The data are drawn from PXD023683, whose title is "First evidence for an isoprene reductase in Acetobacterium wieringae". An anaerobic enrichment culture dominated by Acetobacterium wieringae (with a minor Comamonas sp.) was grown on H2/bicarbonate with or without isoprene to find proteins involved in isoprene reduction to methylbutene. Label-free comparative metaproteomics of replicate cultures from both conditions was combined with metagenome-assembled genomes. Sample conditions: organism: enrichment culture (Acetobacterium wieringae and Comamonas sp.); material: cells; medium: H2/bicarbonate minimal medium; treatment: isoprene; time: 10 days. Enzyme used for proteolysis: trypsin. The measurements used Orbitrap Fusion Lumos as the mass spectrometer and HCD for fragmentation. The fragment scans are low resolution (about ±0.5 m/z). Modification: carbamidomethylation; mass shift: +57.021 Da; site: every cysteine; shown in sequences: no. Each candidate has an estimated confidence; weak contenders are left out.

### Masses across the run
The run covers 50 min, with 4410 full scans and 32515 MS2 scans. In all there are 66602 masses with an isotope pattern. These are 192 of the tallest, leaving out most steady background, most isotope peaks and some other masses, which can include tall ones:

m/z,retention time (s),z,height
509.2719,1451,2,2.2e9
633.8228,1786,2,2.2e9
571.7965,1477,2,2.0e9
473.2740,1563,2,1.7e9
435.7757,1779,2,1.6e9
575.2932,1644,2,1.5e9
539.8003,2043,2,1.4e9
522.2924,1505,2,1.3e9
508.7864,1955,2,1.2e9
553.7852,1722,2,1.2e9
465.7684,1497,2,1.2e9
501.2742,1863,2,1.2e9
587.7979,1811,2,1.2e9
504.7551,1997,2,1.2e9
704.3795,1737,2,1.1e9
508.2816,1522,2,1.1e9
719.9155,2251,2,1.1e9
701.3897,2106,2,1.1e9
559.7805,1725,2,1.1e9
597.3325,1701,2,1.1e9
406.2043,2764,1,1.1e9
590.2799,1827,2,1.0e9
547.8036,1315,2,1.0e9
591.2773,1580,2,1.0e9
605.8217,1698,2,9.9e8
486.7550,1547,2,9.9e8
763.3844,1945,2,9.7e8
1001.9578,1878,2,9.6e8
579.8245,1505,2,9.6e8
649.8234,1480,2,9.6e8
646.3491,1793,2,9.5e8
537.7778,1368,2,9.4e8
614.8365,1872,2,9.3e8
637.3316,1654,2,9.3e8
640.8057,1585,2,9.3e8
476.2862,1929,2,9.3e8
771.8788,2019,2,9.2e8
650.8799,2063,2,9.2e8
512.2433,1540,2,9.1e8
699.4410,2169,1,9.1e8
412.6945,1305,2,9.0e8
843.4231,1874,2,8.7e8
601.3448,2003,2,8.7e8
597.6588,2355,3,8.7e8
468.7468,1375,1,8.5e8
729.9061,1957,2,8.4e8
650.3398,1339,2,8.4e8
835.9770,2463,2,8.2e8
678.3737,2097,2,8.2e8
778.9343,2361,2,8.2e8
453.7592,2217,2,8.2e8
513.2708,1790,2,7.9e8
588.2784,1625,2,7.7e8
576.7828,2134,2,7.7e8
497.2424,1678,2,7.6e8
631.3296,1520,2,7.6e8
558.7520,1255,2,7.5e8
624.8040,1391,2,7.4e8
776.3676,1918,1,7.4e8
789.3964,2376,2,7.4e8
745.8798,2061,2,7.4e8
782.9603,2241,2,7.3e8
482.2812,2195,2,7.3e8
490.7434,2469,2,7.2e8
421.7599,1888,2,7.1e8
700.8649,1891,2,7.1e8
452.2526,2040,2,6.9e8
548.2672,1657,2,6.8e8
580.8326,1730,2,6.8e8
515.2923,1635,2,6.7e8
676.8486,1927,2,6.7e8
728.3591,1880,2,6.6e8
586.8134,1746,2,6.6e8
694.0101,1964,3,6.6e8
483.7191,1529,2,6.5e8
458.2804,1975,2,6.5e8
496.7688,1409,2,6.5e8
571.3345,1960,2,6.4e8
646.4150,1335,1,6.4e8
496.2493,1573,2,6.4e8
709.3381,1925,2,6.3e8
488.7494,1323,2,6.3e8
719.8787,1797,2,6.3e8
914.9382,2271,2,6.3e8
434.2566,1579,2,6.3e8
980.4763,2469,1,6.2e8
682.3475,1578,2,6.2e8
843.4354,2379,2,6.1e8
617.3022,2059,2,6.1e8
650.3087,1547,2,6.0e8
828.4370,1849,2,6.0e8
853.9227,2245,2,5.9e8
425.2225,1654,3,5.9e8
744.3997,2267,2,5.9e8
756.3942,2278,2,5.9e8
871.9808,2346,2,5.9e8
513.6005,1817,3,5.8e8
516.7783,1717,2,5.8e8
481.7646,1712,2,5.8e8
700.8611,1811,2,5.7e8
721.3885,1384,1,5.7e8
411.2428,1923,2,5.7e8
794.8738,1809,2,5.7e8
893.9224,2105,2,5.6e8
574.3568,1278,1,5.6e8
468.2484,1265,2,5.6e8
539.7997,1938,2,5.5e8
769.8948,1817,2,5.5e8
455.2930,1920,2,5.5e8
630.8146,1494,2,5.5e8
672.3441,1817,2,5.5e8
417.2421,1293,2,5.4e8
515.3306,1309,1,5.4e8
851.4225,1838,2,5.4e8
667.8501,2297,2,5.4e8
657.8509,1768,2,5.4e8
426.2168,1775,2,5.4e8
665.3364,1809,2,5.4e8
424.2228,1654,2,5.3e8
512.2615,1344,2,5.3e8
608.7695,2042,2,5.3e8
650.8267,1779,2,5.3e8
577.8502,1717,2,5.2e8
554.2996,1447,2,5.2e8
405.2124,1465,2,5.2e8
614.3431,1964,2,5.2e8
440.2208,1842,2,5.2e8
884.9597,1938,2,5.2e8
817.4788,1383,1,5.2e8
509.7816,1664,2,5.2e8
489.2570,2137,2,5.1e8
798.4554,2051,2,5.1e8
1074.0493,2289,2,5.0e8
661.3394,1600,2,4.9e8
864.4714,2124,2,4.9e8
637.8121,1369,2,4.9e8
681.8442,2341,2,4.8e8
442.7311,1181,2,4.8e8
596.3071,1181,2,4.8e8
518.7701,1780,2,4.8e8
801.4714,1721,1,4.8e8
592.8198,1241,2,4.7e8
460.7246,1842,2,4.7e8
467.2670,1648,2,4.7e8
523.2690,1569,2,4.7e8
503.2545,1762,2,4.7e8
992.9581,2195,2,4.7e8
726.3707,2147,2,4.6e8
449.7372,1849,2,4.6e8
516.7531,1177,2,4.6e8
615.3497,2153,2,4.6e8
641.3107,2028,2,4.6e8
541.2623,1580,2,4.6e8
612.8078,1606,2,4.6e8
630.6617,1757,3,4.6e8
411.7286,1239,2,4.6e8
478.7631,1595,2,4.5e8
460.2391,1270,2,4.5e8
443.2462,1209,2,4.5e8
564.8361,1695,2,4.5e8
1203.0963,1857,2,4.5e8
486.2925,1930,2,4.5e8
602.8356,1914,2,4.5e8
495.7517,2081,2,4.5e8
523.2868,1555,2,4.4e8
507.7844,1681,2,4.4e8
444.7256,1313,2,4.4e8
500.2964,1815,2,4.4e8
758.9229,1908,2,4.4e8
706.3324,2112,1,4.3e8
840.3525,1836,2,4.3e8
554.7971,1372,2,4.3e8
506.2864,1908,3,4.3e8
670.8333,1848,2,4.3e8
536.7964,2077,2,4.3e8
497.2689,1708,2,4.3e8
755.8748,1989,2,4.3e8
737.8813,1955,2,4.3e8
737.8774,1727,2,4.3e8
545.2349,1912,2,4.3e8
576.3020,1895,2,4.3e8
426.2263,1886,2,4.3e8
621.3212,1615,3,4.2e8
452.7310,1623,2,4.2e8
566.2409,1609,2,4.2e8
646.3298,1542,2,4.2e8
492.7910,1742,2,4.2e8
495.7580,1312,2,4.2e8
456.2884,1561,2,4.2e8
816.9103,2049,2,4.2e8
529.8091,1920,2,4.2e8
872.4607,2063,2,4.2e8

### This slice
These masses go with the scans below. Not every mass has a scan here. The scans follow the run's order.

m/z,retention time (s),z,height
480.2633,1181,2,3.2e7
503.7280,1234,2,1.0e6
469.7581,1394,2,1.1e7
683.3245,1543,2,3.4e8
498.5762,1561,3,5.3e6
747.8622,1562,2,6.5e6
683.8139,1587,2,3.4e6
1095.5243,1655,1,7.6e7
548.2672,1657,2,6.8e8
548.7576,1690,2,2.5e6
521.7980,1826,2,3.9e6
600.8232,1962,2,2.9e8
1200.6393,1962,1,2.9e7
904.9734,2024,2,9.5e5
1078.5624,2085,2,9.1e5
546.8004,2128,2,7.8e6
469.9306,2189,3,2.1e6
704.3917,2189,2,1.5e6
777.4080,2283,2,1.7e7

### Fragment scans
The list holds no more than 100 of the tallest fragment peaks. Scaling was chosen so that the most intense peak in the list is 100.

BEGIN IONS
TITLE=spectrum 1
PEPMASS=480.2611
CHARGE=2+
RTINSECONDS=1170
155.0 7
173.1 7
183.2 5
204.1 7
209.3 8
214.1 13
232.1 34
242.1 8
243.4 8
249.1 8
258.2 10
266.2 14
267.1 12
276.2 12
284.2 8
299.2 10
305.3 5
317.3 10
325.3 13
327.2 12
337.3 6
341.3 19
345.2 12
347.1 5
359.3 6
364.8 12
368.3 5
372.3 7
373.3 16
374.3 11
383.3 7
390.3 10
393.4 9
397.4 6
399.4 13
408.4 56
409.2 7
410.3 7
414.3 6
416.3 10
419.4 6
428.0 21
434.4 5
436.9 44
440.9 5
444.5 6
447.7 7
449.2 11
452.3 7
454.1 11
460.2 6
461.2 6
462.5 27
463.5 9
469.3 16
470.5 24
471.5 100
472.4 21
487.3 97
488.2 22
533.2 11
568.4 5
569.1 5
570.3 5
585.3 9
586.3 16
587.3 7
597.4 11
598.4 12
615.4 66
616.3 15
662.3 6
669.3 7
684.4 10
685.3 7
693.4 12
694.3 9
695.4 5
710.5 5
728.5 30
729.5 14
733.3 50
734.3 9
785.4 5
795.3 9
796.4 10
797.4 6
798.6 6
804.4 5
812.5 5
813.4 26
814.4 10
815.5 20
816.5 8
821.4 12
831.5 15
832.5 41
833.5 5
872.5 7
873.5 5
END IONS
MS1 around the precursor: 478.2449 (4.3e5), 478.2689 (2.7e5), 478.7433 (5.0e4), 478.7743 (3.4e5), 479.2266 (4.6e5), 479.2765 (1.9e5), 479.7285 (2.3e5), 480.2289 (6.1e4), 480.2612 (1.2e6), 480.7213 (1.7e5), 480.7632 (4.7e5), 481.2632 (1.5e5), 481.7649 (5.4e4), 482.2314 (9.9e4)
ID: SGSLKPNEK (confident)
Fragment ions: [(276.2, "y2"), (390.3, "y3"), (487.3, "y4"), (615.4, "y5"), (728.5, "y6"), (364.8, "y6^2"), (815.5, "y7"), (408.4, "y7^2"), (872.5, "y8"), (436.9, "y8^2"), (232.1, "b3"), (345.2, "b4"), (570.3, "b6"), (684.4, "b7"), (813.4, "b8"), (258.2, "y2-H2O"), (372.3, "y3-H2O"), (469.3, "y4-H2O"), (598.4, "y5-NH3"), (710.5, "y6-H2O"), (214.1, "b3-H2O"), (327.2, "b4-H2O"), (795.3, "b8-H2O"), (796.4, "b8-NH3"), (204.1, "a3"), (785.4, "a8"), (471.5, "p-H2O^2"), (488.2, "y4+i"), (616.3, "y5+i"), (729.5, "y6+i"), (814.4, "b8+i"), (816.5, "y7+i")]

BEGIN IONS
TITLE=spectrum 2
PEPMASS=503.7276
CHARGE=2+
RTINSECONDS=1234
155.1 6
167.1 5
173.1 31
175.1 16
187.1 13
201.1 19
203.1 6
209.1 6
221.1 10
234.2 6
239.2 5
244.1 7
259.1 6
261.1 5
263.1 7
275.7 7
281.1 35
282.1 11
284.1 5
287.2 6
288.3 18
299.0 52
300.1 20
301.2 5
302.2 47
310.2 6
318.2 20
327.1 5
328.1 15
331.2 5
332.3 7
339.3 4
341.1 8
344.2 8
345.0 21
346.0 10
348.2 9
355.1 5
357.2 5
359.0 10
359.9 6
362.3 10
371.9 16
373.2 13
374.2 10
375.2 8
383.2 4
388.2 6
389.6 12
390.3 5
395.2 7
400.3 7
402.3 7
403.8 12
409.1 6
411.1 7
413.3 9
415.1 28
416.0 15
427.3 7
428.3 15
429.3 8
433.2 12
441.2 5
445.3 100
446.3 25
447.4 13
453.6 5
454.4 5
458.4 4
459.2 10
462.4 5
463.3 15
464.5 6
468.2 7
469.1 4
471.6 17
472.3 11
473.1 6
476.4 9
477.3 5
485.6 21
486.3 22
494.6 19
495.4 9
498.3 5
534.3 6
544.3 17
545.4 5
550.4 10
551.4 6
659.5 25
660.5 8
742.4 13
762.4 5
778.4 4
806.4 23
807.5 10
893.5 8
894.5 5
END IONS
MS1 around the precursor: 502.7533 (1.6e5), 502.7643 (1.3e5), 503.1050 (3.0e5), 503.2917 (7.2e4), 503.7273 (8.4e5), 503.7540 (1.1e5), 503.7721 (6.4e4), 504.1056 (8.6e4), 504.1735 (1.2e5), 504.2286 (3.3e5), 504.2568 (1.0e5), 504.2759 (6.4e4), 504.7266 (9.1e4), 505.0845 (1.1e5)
ID: AEM(ox)DVPNSK (confident)
Fragment ions: [(234.2, "y2"), (445.3, "y4"), (806.4, "y7"), (403.8, "y7^2"), (201.1, "b2"), (463.3, "b4"), (427.3, "y4-H2O"), (428.3, "y4-NH3"), (173.1, "a2"), (348.2, "b3 or y3"), (544.3, "y5 or b5-H2O"), (659.5, "y6 or b6"), (446.3, "y4+i"), (464.5, "b4+i"), (807.5, "y7+i")]

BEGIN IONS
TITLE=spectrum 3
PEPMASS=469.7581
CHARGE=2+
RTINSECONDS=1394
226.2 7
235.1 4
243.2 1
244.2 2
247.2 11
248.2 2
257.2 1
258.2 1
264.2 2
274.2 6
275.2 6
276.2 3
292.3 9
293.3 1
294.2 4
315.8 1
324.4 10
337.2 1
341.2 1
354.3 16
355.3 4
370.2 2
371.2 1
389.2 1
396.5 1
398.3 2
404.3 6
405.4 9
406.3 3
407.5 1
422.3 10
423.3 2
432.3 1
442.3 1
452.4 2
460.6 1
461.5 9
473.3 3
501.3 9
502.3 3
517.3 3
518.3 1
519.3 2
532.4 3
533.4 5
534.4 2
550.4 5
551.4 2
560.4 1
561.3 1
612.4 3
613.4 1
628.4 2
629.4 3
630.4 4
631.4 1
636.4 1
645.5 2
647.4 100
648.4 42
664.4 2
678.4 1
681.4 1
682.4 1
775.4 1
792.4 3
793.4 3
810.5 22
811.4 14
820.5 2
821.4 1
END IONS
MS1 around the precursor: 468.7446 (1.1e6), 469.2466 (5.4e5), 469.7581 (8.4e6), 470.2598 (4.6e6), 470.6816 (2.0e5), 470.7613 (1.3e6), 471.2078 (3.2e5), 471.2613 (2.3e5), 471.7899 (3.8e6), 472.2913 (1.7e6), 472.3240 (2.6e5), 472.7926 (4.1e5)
ID: KYPQQFK (confident)
Fragment ions: [(294.2, "y2"), (422.3, "y3"), (550.4, "y4"), (647.4, "y5"), (324.4, "y5^2"), (810.5, "y6"), (292.3, "b2"), (517.3, "b4"), (404.3, "y3-H2O"), (532.4, "y4-H2O"), (533.4, "y4-NH3"), (629.4, "y5-H2O"), (630.4, "y5-NH3"), (274.2, "b2-H2O"), (275.2, "b2-NH3"), (423.3, "y3+i"), (518.3, "b4+i"), (534.4, "y4-NH3+i"), (551.4, "y4+i"), (631.4, "y5-NH3+i"), (648.4, "y5+i"), (811.4, "y6+i")]

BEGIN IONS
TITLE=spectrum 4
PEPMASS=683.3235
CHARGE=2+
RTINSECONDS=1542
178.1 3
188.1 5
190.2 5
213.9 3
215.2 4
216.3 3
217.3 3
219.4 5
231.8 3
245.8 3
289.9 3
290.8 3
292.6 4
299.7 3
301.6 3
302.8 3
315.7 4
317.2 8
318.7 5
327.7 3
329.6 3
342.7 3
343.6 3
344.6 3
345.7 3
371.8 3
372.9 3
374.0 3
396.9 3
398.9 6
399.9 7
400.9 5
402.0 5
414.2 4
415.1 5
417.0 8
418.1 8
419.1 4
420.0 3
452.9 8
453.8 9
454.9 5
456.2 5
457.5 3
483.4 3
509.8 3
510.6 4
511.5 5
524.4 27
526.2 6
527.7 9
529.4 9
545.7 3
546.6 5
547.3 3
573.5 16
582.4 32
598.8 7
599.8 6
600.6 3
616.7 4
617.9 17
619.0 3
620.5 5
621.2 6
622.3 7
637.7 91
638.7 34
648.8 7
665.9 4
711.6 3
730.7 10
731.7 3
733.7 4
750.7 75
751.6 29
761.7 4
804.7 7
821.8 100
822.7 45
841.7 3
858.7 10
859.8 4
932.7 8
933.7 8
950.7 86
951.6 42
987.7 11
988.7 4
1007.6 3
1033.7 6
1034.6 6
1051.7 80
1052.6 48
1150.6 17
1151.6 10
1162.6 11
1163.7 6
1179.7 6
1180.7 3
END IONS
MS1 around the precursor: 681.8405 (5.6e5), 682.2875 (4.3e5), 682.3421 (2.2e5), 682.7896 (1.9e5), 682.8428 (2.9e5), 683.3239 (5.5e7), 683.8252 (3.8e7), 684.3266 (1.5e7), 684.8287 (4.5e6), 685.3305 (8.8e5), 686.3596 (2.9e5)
ID: ADQTEAINAYNR (probable)
Fragment ions: [(637.7, "y5"), (750.7, "y6"), (821.8, "y7"), (950.7, "y8"), (1051.7, "y9"), (620.5, "y5-NH3"), (804.7, "y7-NH3"), (932.7, "y8-H2O"), (933.7, "y8-NH3"), (711.6, "b7-H2O"), (638.7, "y5+i"), (751.6, "y6+i"), (822.7, "y7+i"), (951.6, "y8+i"), (1052.6, "y9+i")]

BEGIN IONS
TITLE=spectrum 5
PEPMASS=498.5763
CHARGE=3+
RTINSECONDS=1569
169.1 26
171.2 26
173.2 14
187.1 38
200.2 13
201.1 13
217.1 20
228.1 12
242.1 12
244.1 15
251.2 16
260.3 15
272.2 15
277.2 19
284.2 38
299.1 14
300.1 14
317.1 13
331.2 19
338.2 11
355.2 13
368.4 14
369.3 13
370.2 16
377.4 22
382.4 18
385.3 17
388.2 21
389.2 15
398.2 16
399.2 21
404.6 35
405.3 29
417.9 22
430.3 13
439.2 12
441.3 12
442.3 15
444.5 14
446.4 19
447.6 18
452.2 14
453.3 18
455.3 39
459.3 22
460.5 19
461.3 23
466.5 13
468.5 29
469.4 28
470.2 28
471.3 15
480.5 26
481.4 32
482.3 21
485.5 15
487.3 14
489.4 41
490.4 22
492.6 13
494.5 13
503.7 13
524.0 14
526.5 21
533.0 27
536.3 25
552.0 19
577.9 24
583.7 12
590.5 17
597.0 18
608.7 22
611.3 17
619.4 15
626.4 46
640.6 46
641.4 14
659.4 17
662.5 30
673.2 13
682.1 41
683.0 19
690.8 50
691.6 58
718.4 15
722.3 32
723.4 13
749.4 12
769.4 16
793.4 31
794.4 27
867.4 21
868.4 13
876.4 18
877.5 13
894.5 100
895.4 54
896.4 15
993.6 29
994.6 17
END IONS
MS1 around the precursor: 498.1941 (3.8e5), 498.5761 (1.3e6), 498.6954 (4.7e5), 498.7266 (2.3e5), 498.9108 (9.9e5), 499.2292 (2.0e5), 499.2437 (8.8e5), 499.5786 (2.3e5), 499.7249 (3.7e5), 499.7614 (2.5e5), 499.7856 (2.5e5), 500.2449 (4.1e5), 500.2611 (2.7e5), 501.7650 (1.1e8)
ID: IGSGDAVTAWHDHK (confident)
Fragment ions: [(284.2, "y2"), (399.2, "y3"), (536.3, "y4"), (722.3, "y5"), (793.4, "y6"), (894.5, "y7"), (993.6, "y8"), (533.0, "y9^2"), (590.5, "y10^2"), (662.5, "y12^2"), (690.8, "y13^2"), (171.2, "b2"), (430.3, "b5"), (723.4, "y5+i"), (895.4, "y7+i"), (994.6, "y8+i")]

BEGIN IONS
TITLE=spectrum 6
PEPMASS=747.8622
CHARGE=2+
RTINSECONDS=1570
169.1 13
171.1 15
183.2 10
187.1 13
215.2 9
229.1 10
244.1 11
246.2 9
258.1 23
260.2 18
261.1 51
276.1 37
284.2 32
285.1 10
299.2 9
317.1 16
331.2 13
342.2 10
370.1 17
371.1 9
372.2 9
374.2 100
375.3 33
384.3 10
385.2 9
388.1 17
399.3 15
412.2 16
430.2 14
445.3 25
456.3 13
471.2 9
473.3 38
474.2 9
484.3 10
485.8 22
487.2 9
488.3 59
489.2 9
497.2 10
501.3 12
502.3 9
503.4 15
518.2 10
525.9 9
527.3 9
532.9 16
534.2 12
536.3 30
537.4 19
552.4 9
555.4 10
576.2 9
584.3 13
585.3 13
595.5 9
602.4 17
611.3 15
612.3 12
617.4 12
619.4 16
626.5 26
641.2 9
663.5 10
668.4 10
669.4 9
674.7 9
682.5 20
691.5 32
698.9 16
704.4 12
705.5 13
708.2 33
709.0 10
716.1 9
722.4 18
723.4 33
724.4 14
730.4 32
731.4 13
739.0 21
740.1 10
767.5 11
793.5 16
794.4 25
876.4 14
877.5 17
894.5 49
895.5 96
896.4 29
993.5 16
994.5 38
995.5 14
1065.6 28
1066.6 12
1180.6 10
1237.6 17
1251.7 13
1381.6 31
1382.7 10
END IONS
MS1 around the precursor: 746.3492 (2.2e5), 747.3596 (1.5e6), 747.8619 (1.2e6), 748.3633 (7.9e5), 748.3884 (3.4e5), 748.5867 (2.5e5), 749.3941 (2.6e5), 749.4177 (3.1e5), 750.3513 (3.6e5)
ID: IGSGDAVTAWHDHK via the M+1 peak (confident)
Fragment ions: [(284.2, "y2"), (399.3, "y3"), (536.3, "y4"), (722.4, "y5"), (793.5, "y6"), (894.5, "y7"), (993.5, "y8"), (532.9, "y9^2"), (171.1, "b2"), (258.1, "b3"), (430.2, "b5"), (501.3, "b6"), (518.2, "y4-H2O"), (876.4, "y7-H2O"), (877.5, "y7-NH3"), (412.2, "b5-H2O"), (473.3, "a6")]

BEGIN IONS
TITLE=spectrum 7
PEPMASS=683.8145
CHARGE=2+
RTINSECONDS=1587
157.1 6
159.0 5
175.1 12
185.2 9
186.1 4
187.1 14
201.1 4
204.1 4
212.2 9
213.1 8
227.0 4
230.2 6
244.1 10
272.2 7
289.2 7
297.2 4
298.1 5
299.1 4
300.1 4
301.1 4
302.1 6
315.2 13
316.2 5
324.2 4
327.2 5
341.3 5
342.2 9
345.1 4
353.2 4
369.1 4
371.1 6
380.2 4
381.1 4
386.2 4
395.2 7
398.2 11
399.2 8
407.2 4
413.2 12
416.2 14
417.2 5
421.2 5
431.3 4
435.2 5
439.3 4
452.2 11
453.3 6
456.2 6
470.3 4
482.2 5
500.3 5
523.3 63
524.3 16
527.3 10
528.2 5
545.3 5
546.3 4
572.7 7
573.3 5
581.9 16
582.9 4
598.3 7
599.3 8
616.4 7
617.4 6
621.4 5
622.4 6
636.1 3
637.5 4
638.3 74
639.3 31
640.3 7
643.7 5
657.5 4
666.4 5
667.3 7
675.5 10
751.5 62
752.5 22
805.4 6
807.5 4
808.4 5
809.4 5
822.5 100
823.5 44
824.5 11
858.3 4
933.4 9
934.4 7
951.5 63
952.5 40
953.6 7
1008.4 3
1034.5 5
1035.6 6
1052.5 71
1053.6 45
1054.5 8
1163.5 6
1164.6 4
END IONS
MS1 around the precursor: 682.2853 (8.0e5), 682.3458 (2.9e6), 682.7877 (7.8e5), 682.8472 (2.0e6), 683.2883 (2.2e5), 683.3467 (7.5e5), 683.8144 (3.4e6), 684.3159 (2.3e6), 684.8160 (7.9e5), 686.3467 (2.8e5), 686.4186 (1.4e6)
ID: ADQTEAIN(deam)AYNR (probable)
Fragment ions: [(175.1, "y1"), (289.2, "y2"), (452.2, "y3"), (523.3, "y4"), (638.3, "y5"), (751.5, "y6"), (822.5, "y7"), (951.5, "y8"), (1052.5, "y9"), (187.1, "b2"), (315.2, "b3"), (416.2, "b4"), (545.3, "b5"), (616.4, "b6"), (157.1, "y1-H2O"), (272.2, "y2-NH3"), (435.2, "y3-NH3"), (805.4, "y7-NH3"), (933.4, "y8-H2O"), (1034.5, "y9-H2O"), (1035.6, "y9-NH3"), (1163.5, "y10-NH3"), (581.9, "y10-H2O^2"), (297.2, "b3-H2O"), (298.1, "b3-NH3"), (398.2, "b4-H2O"), (527.3, "b5-H2O"), (598.3, "b6-H2O"), (599.3, "b6-NH3"), (159.0, "a2"), (417.2, "b4+i"), (524.3, "y4+i"), (639.3, "y5+i"), (752.5, "y6+i"), (823.5, "y7+i"), (952.5, "y8+i"), (1053.6, "y9+i")]

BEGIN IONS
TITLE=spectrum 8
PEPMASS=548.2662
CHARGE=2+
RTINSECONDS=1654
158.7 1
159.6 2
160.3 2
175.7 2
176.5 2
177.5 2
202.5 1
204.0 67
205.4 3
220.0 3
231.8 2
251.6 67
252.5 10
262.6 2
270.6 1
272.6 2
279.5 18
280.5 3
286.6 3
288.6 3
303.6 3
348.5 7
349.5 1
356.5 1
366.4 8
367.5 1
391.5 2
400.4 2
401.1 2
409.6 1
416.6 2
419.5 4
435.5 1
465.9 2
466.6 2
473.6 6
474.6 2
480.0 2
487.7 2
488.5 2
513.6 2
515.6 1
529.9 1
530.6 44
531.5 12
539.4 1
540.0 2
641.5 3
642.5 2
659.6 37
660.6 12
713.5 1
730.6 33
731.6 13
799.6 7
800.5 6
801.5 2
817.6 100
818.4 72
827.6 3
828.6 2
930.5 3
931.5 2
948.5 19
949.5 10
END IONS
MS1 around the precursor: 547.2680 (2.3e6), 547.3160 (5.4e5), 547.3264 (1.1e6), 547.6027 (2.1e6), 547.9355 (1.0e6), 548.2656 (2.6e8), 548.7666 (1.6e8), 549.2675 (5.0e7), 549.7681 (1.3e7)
ID: FMSAEGGLQR (confident)
Fragment ions: [(473.6, "y4"), (530.6, "y5"), (659.6, "y6"), (730.6, "y7"), (817.6, "y8"), (948.5, "y9"), (279.5, "b2"), (366.4, "b3"), (513.6, "y5-NH3"), (641.5, "y6-H2O"), (799.6, "y8-H2O"), (400.4, "y8-H2O^2"), (348.5, "b3-H2O"), (419.5, "b4-H2O"), (367.5, "b3+i"), (474.6, "y4+i"), (531.5, "y5+i"), (660.6, "y6+i"), (731.6, "y7+i"), (949.5, "y9+i")]

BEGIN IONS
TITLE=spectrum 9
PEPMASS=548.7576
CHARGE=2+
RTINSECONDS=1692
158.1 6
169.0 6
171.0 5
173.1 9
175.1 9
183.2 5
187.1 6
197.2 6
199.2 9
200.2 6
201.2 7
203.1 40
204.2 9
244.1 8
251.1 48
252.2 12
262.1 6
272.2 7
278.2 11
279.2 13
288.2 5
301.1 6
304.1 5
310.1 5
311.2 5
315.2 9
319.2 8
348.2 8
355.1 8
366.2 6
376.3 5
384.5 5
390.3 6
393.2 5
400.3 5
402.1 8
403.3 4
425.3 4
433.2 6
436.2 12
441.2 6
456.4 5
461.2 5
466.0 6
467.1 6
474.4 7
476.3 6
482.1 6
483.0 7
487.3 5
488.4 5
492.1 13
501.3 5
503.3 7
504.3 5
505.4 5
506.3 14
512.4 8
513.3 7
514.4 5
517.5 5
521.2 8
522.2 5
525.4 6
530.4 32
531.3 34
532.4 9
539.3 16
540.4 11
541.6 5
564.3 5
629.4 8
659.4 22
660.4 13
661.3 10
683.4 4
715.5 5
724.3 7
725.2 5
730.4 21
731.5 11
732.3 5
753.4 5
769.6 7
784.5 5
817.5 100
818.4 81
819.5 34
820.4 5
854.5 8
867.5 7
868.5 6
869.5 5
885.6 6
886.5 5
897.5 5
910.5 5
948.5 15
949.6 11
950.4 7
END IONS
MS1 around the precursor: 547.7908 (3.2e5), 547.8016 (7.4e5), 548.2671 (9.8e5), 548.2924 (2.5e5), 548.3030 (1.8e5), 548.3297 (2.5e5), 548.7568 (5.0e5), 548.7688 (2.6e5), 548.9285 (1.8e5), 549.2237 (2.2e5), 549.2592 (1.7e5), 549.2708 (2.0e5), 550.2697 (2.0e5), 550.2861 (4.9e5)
ID: FMSAEGGLQ(deam)R (confident)
Fragment ions: [(175.1, "y1"), (304.1, "y2"), (474.4, "y4"), (531.3, "y5"), (660.4, "y6"), (731.5, "y7"), (818.4, "y8"), (279.2, "b2"), (366.2, "b3"), (158.1, "y1-NH3"), (400.3, "y3-NH3"), (348.2, "b3-H2O"), (251.1, "a2"), (532.4, "y5+i"), (732.3, "y7+i"), (819.5, "y8+i")]

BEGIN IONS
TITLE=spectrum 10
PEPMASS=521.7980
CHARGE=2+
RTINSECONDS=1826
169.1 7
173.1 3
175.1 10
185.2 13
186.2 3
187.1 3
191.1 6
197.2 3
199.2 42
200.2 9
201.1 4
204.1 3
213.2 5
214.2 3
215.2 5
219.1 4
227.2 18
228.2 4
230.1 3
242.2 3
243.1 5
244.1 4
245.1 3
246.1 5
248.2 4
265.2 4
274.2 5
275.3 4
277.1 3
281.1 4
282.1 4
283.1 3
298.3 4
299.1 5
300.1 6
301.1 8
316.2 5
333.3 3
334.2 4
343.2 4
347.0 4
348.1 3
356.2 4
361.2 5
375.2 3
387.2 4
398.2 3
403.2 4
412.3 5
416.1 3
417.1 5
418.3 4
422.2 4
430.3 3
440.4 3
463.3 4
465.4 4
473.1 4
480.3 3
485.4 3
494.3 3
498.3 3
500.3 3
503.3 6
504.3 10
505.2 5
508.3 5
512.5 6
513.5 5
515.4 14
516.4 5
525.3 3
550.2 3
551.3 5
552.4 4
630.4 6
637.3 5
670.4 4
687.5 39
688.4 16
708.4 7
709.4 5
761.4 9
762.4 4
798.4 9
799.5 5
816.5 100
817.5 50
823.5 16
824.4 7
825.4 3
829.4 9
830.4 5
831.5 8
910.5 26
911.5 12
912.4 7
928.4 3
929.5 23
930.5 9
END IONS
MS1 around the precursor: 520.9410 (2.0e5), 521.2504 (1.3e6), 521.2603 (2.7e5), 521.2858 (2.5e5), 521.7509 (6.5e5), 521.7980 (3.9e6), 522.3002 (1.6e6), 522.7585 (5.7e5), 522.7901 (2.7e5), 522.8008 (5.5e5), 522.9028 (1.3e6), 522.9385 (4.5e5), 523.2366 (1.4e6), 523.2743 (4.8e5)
ID: LLEGDQLVR (confident)
Fragment ions: [(175.1, "y1"), (274.2, "y2"), (387.2, "y3"), (515.4, "y4"), (630.4, "y5"), (687.5, "y6"), (816.5, "y7"), (929.5, "y8"), (227.2, "b2"), (356.2, "b3"), (670.4, "y6-NH3"), (798.4, "y7-H2O"), (199.2, "a2"), (516.4, "y4+i"), (688.4, "y6+i"), (817.5, "y7+i"), (930.5, "y8+i")]

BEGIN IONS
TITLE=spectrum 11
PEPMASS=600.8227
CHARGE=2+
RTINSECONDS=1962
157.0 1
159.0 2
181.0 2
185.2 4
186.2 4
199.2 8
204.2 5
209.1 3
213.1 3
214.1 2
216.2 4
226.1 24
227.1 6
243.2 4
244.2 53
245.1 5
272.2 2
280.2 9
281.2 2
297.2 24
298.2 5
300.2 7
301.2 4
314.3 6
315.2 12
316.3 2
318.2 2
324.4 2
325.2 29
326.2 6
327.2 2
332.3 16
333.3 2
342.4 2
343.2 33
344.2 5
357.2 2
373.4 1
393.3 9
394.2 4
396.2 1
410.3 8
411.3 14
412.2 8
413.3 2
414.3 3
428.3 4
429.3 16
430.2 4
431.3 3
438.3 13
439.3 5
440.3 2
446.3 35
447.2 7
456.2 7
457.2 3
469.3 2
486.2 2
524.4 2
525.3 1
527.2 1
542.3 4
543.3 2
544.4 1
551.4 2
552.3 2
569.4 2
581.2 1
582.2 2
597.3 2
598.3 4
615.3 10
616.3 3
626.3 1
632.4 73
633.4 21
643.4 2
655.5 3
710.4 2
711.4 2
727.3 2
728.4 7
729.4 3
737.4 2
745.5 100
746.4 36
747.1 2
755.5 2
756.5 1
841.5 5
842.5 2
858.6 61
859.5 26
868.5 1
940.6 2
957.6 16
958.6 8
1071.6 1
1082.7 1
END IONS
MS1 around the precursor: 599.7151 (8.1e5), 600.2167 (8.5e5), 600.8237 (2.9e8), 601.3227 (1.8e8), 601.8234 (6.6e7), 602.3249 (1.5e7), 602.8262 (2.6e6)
ID: ENVILWNQGK (confident)
Fragment ions: [(204.2, "y2"), (332.3, "y3"), (446.3, "y4"), (632.4, "y5"), (745.5, "y6"), (858.6, "y7"), (957.6, "y8"), (244.2, "b2"), (343.2, "b3"), (456.2, "b4"), (755.5, "b6"), (186.2, "y2-H2O"), (314.3, "y3-H2O"), (429.3, "y4-NH3"), (615.3, "y5-NH3"), (728.4, "y6-NH3"), (226.1, "b2-H2O"), (325.2, "b3-H2O"), (438.3, "b4-H2O"), (551.4, "b5-H2O"), (216.2, "a2"), (315.2, "a3 or y3-NH3"), (430.2, "y4-NH3+i"), (447.2, "y4+i"), (616.3, "y5-NH3+i"), (633.4, "y5+i"), (729.4, "y6-NH3+i"), (746.4, "y6+i"), (859.5, "y7+i"), (958.6, "y8+i")]

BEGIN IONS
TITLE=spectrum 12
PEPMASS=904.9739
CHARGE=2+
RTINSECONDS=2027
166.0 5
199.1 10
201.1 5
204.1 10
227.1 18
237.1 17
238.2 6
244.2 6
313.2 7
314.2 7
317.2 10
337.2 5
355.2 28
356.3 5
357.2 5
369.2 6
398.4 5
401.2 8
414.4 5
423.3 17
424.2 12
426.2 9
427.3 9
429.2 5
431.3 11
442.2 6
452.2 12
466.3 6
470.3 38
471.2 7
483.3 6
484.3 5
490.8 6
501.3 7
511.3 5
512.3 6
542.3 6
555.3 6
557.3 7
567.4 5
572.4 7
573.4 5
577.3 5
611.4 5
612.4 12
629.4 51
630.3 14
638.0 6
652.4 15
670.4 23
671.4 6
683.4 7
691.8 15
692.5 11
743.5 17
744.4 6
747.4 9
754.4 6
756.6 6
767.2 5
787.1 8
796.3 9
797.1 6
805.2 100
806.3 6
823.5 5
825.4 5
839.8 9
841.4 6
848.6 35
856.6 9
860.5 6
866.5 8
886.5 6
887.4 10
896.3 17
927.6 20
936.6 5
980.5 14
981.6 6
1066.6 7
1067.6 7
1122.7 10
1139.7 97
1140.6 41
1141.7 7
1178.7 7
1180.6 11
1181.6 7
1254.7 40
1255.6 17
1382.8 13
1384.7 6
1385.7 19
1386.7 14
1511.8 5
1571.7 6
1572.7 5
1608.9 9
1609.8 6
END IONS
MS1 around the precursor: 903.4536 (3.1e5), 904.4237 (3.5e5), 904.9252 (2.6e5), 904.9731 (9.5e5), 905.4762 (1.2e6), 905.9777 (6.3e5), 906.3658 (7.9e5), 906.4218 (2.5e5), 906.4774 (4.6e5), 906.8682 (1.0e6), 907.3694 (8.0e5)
ID: LSPEKDPDALNPTNLGK (confident)
Fragment ions: [(204.1, "y2"), (317.2, "y3"), (431.3, "y4"), (629.4, "y6"), (743.5, "y7"), (856.6, "y8"), (927.6, "y9"), (1139.7, "y11"), (1254.7, "y12"), (1382.8, "y13"), (1511.8, "y14"), (756.6, "y14^2"), (1608.9, "y15"), (805.2, "y15^2"), (848.6, "y16^2"), (201.1, "b2"), (427.3, "b4"), (555.3, "b5"), (670.4, "b6"), (1066.6, "b10"), (1180.6, "b11"), (414.4, "y4-NH3"), (611.4, "y6-H2O"), (612.4, "y6-NH3"), (1122.7, "y11-NH3"), (652.4, "b6-H2O"), (936.6, "b9-NH3"), (896.3, "p-H2O^2"), (630.3, "y6+i"), (671.4, "b6+i"), (744.4, "y7+i"), (1140.6, "y11+i"), (1181.6, "b11+i"), (1255.6, "y12+i"), (1609.8, "y15+i")]

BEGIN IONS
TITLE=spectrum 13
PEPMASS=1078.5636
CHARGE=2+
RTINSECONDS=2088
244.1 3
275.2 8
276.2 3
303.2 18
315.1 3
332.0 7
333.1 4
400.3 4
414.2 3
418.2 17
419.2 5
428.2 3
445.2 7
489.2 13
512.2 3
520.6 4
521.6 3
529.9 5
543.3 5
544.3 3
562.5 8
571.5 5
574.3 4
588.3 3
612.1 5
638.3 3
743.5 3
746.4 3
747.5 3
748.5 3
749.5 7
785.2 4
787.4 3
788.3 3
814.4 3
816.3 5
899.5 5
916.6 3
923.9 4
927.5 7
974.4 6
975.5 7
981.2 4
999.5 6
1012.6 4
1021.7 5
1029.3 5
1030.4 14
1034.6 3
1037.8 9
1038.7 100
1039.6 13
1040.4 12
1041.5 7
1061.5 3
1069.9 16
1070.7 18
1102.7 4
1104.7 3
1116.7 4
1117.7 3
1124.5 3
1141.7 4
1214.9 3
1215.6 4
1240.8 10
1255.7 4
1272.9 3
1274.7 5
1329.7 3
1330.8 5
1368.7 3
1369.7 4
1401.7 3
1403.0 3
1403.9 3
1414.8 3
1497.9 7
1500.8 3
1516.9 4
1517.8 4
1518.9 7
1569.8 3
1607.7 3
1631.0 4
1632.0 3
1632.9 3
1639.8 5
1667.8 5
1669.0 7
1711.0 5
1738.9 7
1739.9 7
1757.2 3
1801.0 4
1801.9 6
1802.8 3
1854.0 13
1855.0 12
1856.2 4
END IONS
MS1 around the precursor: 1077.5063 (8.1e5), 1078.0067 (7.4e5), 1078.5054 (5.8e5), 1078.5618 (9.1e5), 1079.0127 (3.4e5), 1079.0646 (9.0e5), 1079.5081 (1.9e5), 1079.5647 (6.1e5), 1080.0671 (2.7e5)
ID: RAEGEAEAIITVQEAVAN(deam)GVK (confident)
Fragment ions: [(303.2, "y3"), (418.2, "y4"), (489.2, "y5"), (588.3, "y6"), (788.3, "y8"), (916.6, "y9"), (1116.7, "y11"), (414.2, "b4"), (543.3, "b5"), (743.5, "b7"), (814.4, "b8"), (927.5, "b9"), (1141.7, "b11"), (1240.8, "b12"), (1368.7, "b13"), (1497.9, "b14"), (1667.8, "b16"), (1738.9, "b17"), (1854.0, "b18"), (400.3, "y4-H2O"), (1124.5, "b11-NH3"), (1012.6, "a10"), (1711.0, "a17"), (1069.9, "p-H2O^2"), (419.2, "y4+i"), (1117.7, "y11+i"), (1739.9, "b17+i"), (1855.0, "b18+i")]

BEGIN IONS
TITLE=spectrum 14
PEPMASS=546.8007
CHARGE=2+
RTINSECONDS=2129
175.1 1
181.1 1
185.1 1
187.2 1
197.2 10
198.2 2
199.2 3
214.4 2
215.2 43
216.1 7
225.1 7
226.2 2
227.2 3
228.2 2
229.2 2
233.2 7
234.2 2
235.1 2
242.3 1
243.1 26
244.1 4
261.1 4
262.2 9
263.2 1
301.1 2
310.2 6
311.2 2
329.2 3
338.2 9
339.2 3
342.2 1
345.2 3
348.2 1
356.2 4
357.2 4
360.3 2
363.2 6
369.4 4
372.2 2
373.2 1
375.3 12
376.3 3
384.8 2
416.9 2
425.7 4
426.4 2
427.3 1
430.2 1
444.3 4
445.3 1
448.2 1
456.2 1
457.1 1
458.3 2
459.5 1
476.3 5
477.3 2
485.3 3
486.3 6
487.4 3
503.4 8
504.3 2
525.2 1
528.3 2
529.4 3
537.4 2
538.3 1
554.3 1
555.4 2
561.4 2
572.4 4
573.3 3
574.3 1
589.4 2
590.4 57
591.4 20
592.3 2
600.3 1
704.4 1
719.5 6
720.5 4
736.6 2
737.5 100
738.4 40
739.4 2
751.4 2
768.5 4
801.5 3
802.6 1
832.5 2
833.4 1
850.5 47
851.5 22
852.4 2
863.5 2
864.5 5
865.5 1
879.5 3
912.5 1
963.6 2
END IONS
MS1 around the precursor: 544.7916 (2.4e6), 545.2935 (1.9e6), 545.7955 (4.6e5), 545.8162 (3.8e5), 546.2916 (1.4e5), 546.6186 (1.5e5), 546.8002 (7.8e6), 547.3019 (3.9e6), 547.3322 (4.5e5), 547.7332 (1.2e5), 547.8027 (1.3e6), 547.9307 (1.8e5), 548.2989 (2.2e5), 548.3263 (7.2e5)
ID: ELIFSQLDK (confident)
Fragment ions: [(262.2, "y2"), (375.3, "y3"), (590.4, "y5"), (737.5, "y6"), (850.5, "y7"), (243.1, "b2"), (356.2, "b3"), (357.2, "y3-H2O"), (719.5, "y6-H2O"), (225.1, "b2-H2O"), (338.2, "b3-H2O"), (215.2, "a2"), (503.4, "y4 or b4"), (376.3, "y3+i"), (591.4, "y5+i"), (738.4, "y6+i"), (851.5, "y7+i")]

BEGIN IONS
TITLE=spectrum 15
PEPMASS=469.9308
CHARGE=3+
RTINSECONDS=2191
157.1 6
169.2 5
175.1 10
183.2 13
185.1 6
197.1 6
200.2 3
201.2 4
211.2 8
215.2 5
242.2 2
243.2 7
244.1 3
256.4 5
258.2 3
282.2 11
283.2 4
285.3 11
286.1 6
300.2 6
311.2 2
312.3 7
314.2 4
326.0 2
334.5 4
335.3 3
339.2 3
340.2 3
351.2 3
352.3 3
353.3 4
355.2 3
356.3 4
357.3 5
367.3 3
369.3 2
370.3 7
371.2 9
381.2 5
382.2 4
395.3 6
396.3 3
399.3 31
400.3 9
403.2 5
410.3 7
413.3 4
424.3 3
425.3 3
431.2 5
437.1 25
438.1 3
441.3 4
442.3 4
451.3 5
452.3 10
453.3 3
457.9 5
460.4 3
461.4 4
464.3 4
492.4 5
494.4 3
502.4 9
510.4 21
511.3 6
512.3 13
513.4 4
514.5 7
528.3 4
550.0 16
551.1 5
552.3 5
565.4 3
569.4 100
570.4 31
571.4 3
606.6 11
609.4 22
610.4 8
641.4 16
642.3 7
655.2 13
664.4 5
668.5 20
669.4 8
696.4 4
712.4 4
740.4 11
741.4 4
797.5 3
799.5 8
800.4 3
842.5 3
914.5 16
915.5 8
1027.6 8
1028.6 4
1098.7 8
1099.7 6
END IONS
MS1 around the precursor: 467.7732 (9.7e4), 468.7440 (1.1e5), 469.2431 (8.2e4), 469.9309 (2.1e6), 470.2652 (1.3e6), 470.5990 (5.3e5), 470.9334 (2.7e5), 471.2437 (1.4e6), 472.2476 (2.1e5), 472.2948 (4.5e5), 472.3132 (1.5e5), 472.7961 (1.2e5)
ID: VPLALDMVGLSHR (confident)
Fragment ions: [(175.1, "y1"), (312.3, "y2"), (399.3, "y3"), (512.3, "y4"), (569.4, "y5"), (285.3, "y5^2"), (668.5, "y6"), (799.5, "y7"), (914.5, "y8"), (457.9, "y8^2"), (1027.6, "y9"), (1098.7, "y10"), (550.0, "y10^2"), (606.6, "y11^2"), (655.2, "y12^2"), (437.1, "y12^3"), (197.1, "b2"), (609.4, "b6"), (740.4, "b7"), (169.2, "a2"), (282.2, "a3"), (513.4, "y4+i"), (570.4, "y5+i"), (610.4, "b6+i"), (669.4, "y6+i"), (741.4, "b7+i"), (800.4, "y7+i"), (915.5, "y8+i"), (1028.6, "y9+i"), (1099.7, "y10+i")]

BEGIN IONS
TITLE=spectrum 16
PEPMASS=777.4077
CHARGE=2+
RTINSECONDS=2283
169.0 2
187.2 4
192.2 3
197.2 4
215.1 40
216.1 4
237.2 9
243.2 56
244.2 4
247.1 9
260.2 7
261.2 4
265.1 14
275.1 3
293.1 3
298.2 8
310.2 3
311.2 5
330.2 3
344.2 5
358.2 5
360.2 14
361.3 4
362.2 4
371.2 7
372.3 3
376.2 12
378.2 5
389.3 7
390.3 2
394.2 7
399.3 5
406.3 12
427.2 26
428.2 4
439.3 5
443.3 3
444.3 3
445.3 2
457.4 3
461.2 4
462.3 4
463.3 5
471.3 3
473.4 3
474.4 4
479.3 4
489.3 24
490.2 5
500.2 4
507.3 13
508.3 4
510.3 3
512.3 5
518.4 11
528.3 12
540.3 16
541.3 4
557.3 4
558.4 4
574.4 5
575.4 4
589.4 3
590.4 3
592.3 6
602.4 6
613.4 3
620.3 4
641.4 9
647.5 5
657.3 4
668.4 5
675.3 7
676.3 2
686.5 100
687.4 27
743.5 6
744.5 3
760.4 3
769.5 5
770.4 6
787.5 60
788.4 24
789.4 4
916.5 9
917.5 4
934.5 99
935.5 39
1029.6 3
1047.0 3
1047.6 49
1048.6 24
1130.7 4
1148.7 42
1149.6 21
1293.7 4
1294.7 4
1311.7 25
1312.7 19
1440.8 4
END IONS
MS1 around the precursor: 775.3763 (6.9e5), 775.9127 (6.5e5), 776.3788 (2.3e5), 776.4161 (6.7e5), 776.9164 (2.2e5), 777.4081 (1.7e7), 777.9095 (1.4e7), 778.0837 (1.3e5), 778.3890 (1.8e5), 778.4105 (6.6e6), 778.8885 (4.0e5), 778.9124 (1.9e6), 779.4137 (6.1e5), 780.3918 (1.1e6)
ID: LEYTLFTPAEEIK (confident)
Fragment ions: [(260.2, "y2"), (389.3, "y3"), (518.4, "y4"), (589.4, "y5"), (686.5, "y6"), (787.5, "y7"), (934.5, "y8"), (1047.6, "y9"), (1148.7, "y10"), (1311.7, "y11"), (1440.8, "y12"), (243.2, "b2"), (406.3, "b3"), (507.3, "b4"), (620.3, "b5"), (371.2, "y3-H2O"), (500.2, "y4-H2O"), (668.4, "y6-H2O"), (769.5, "y7-H2O"), (770.4, "y7-NH3"), (916.5, "y8-H2O"), (1029.6, "y9-H2O"), (1130.7, "y10-H2O"), (1293.7, "y11-H2O"), (489.3, "b4-H2O"), (602.4, "b5-H2O"), (215.1, "a2"), (378.2, "a3"), (479.3, "a4"), (592.3, "a5"), (390.3, "y3+i"), (490.2, "b4-H2O+i"), (508.3, "b4+i"), (687.4, "y6+i"), (788.4, "y7+i"), (935.5, "y8+i"), (1048.6, "y9+i"), (1149.6, "y10+i"), (1312.7, "y11+i")]

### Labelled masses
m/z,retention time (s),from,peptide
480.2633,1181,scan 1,SGSLKPNEK
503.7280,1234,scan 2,AEM(ox)DVPNSK
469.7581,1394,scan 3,KYPQQFK
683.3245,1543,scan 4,ADQTEAINAYNR
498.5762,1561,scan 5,IGSGDAVTAWHDHK
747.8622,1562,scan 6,IGSGDAVTAWHDHK via the M+1 peak
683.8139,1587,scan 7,ADQTEAIN(deam)AYNR
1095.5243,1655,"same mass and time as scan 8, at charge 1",FMSAEGGLQR
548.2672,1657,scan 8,FMSAEGGLQR
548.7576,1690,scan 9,FMSAEGGLQ(deam)R
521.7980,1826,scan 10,LLEGDQLVR
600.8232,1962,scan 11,ENVILWNQGK
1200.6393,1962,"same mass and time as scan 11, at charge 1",ENVILWNQGK
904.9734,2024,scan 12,LSPEKDPDALNPTNLGK
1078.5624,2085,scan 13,RAEGEAEAIITVQEAVAN(deam)GVK
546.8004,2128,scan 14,ELIFSQLDK
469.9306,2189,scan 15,VPLALDMVGLSHR
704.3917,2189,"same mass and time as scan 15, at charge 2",VPLALDMVGLSHR
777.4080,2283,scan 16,LEYTLFTPAEEIK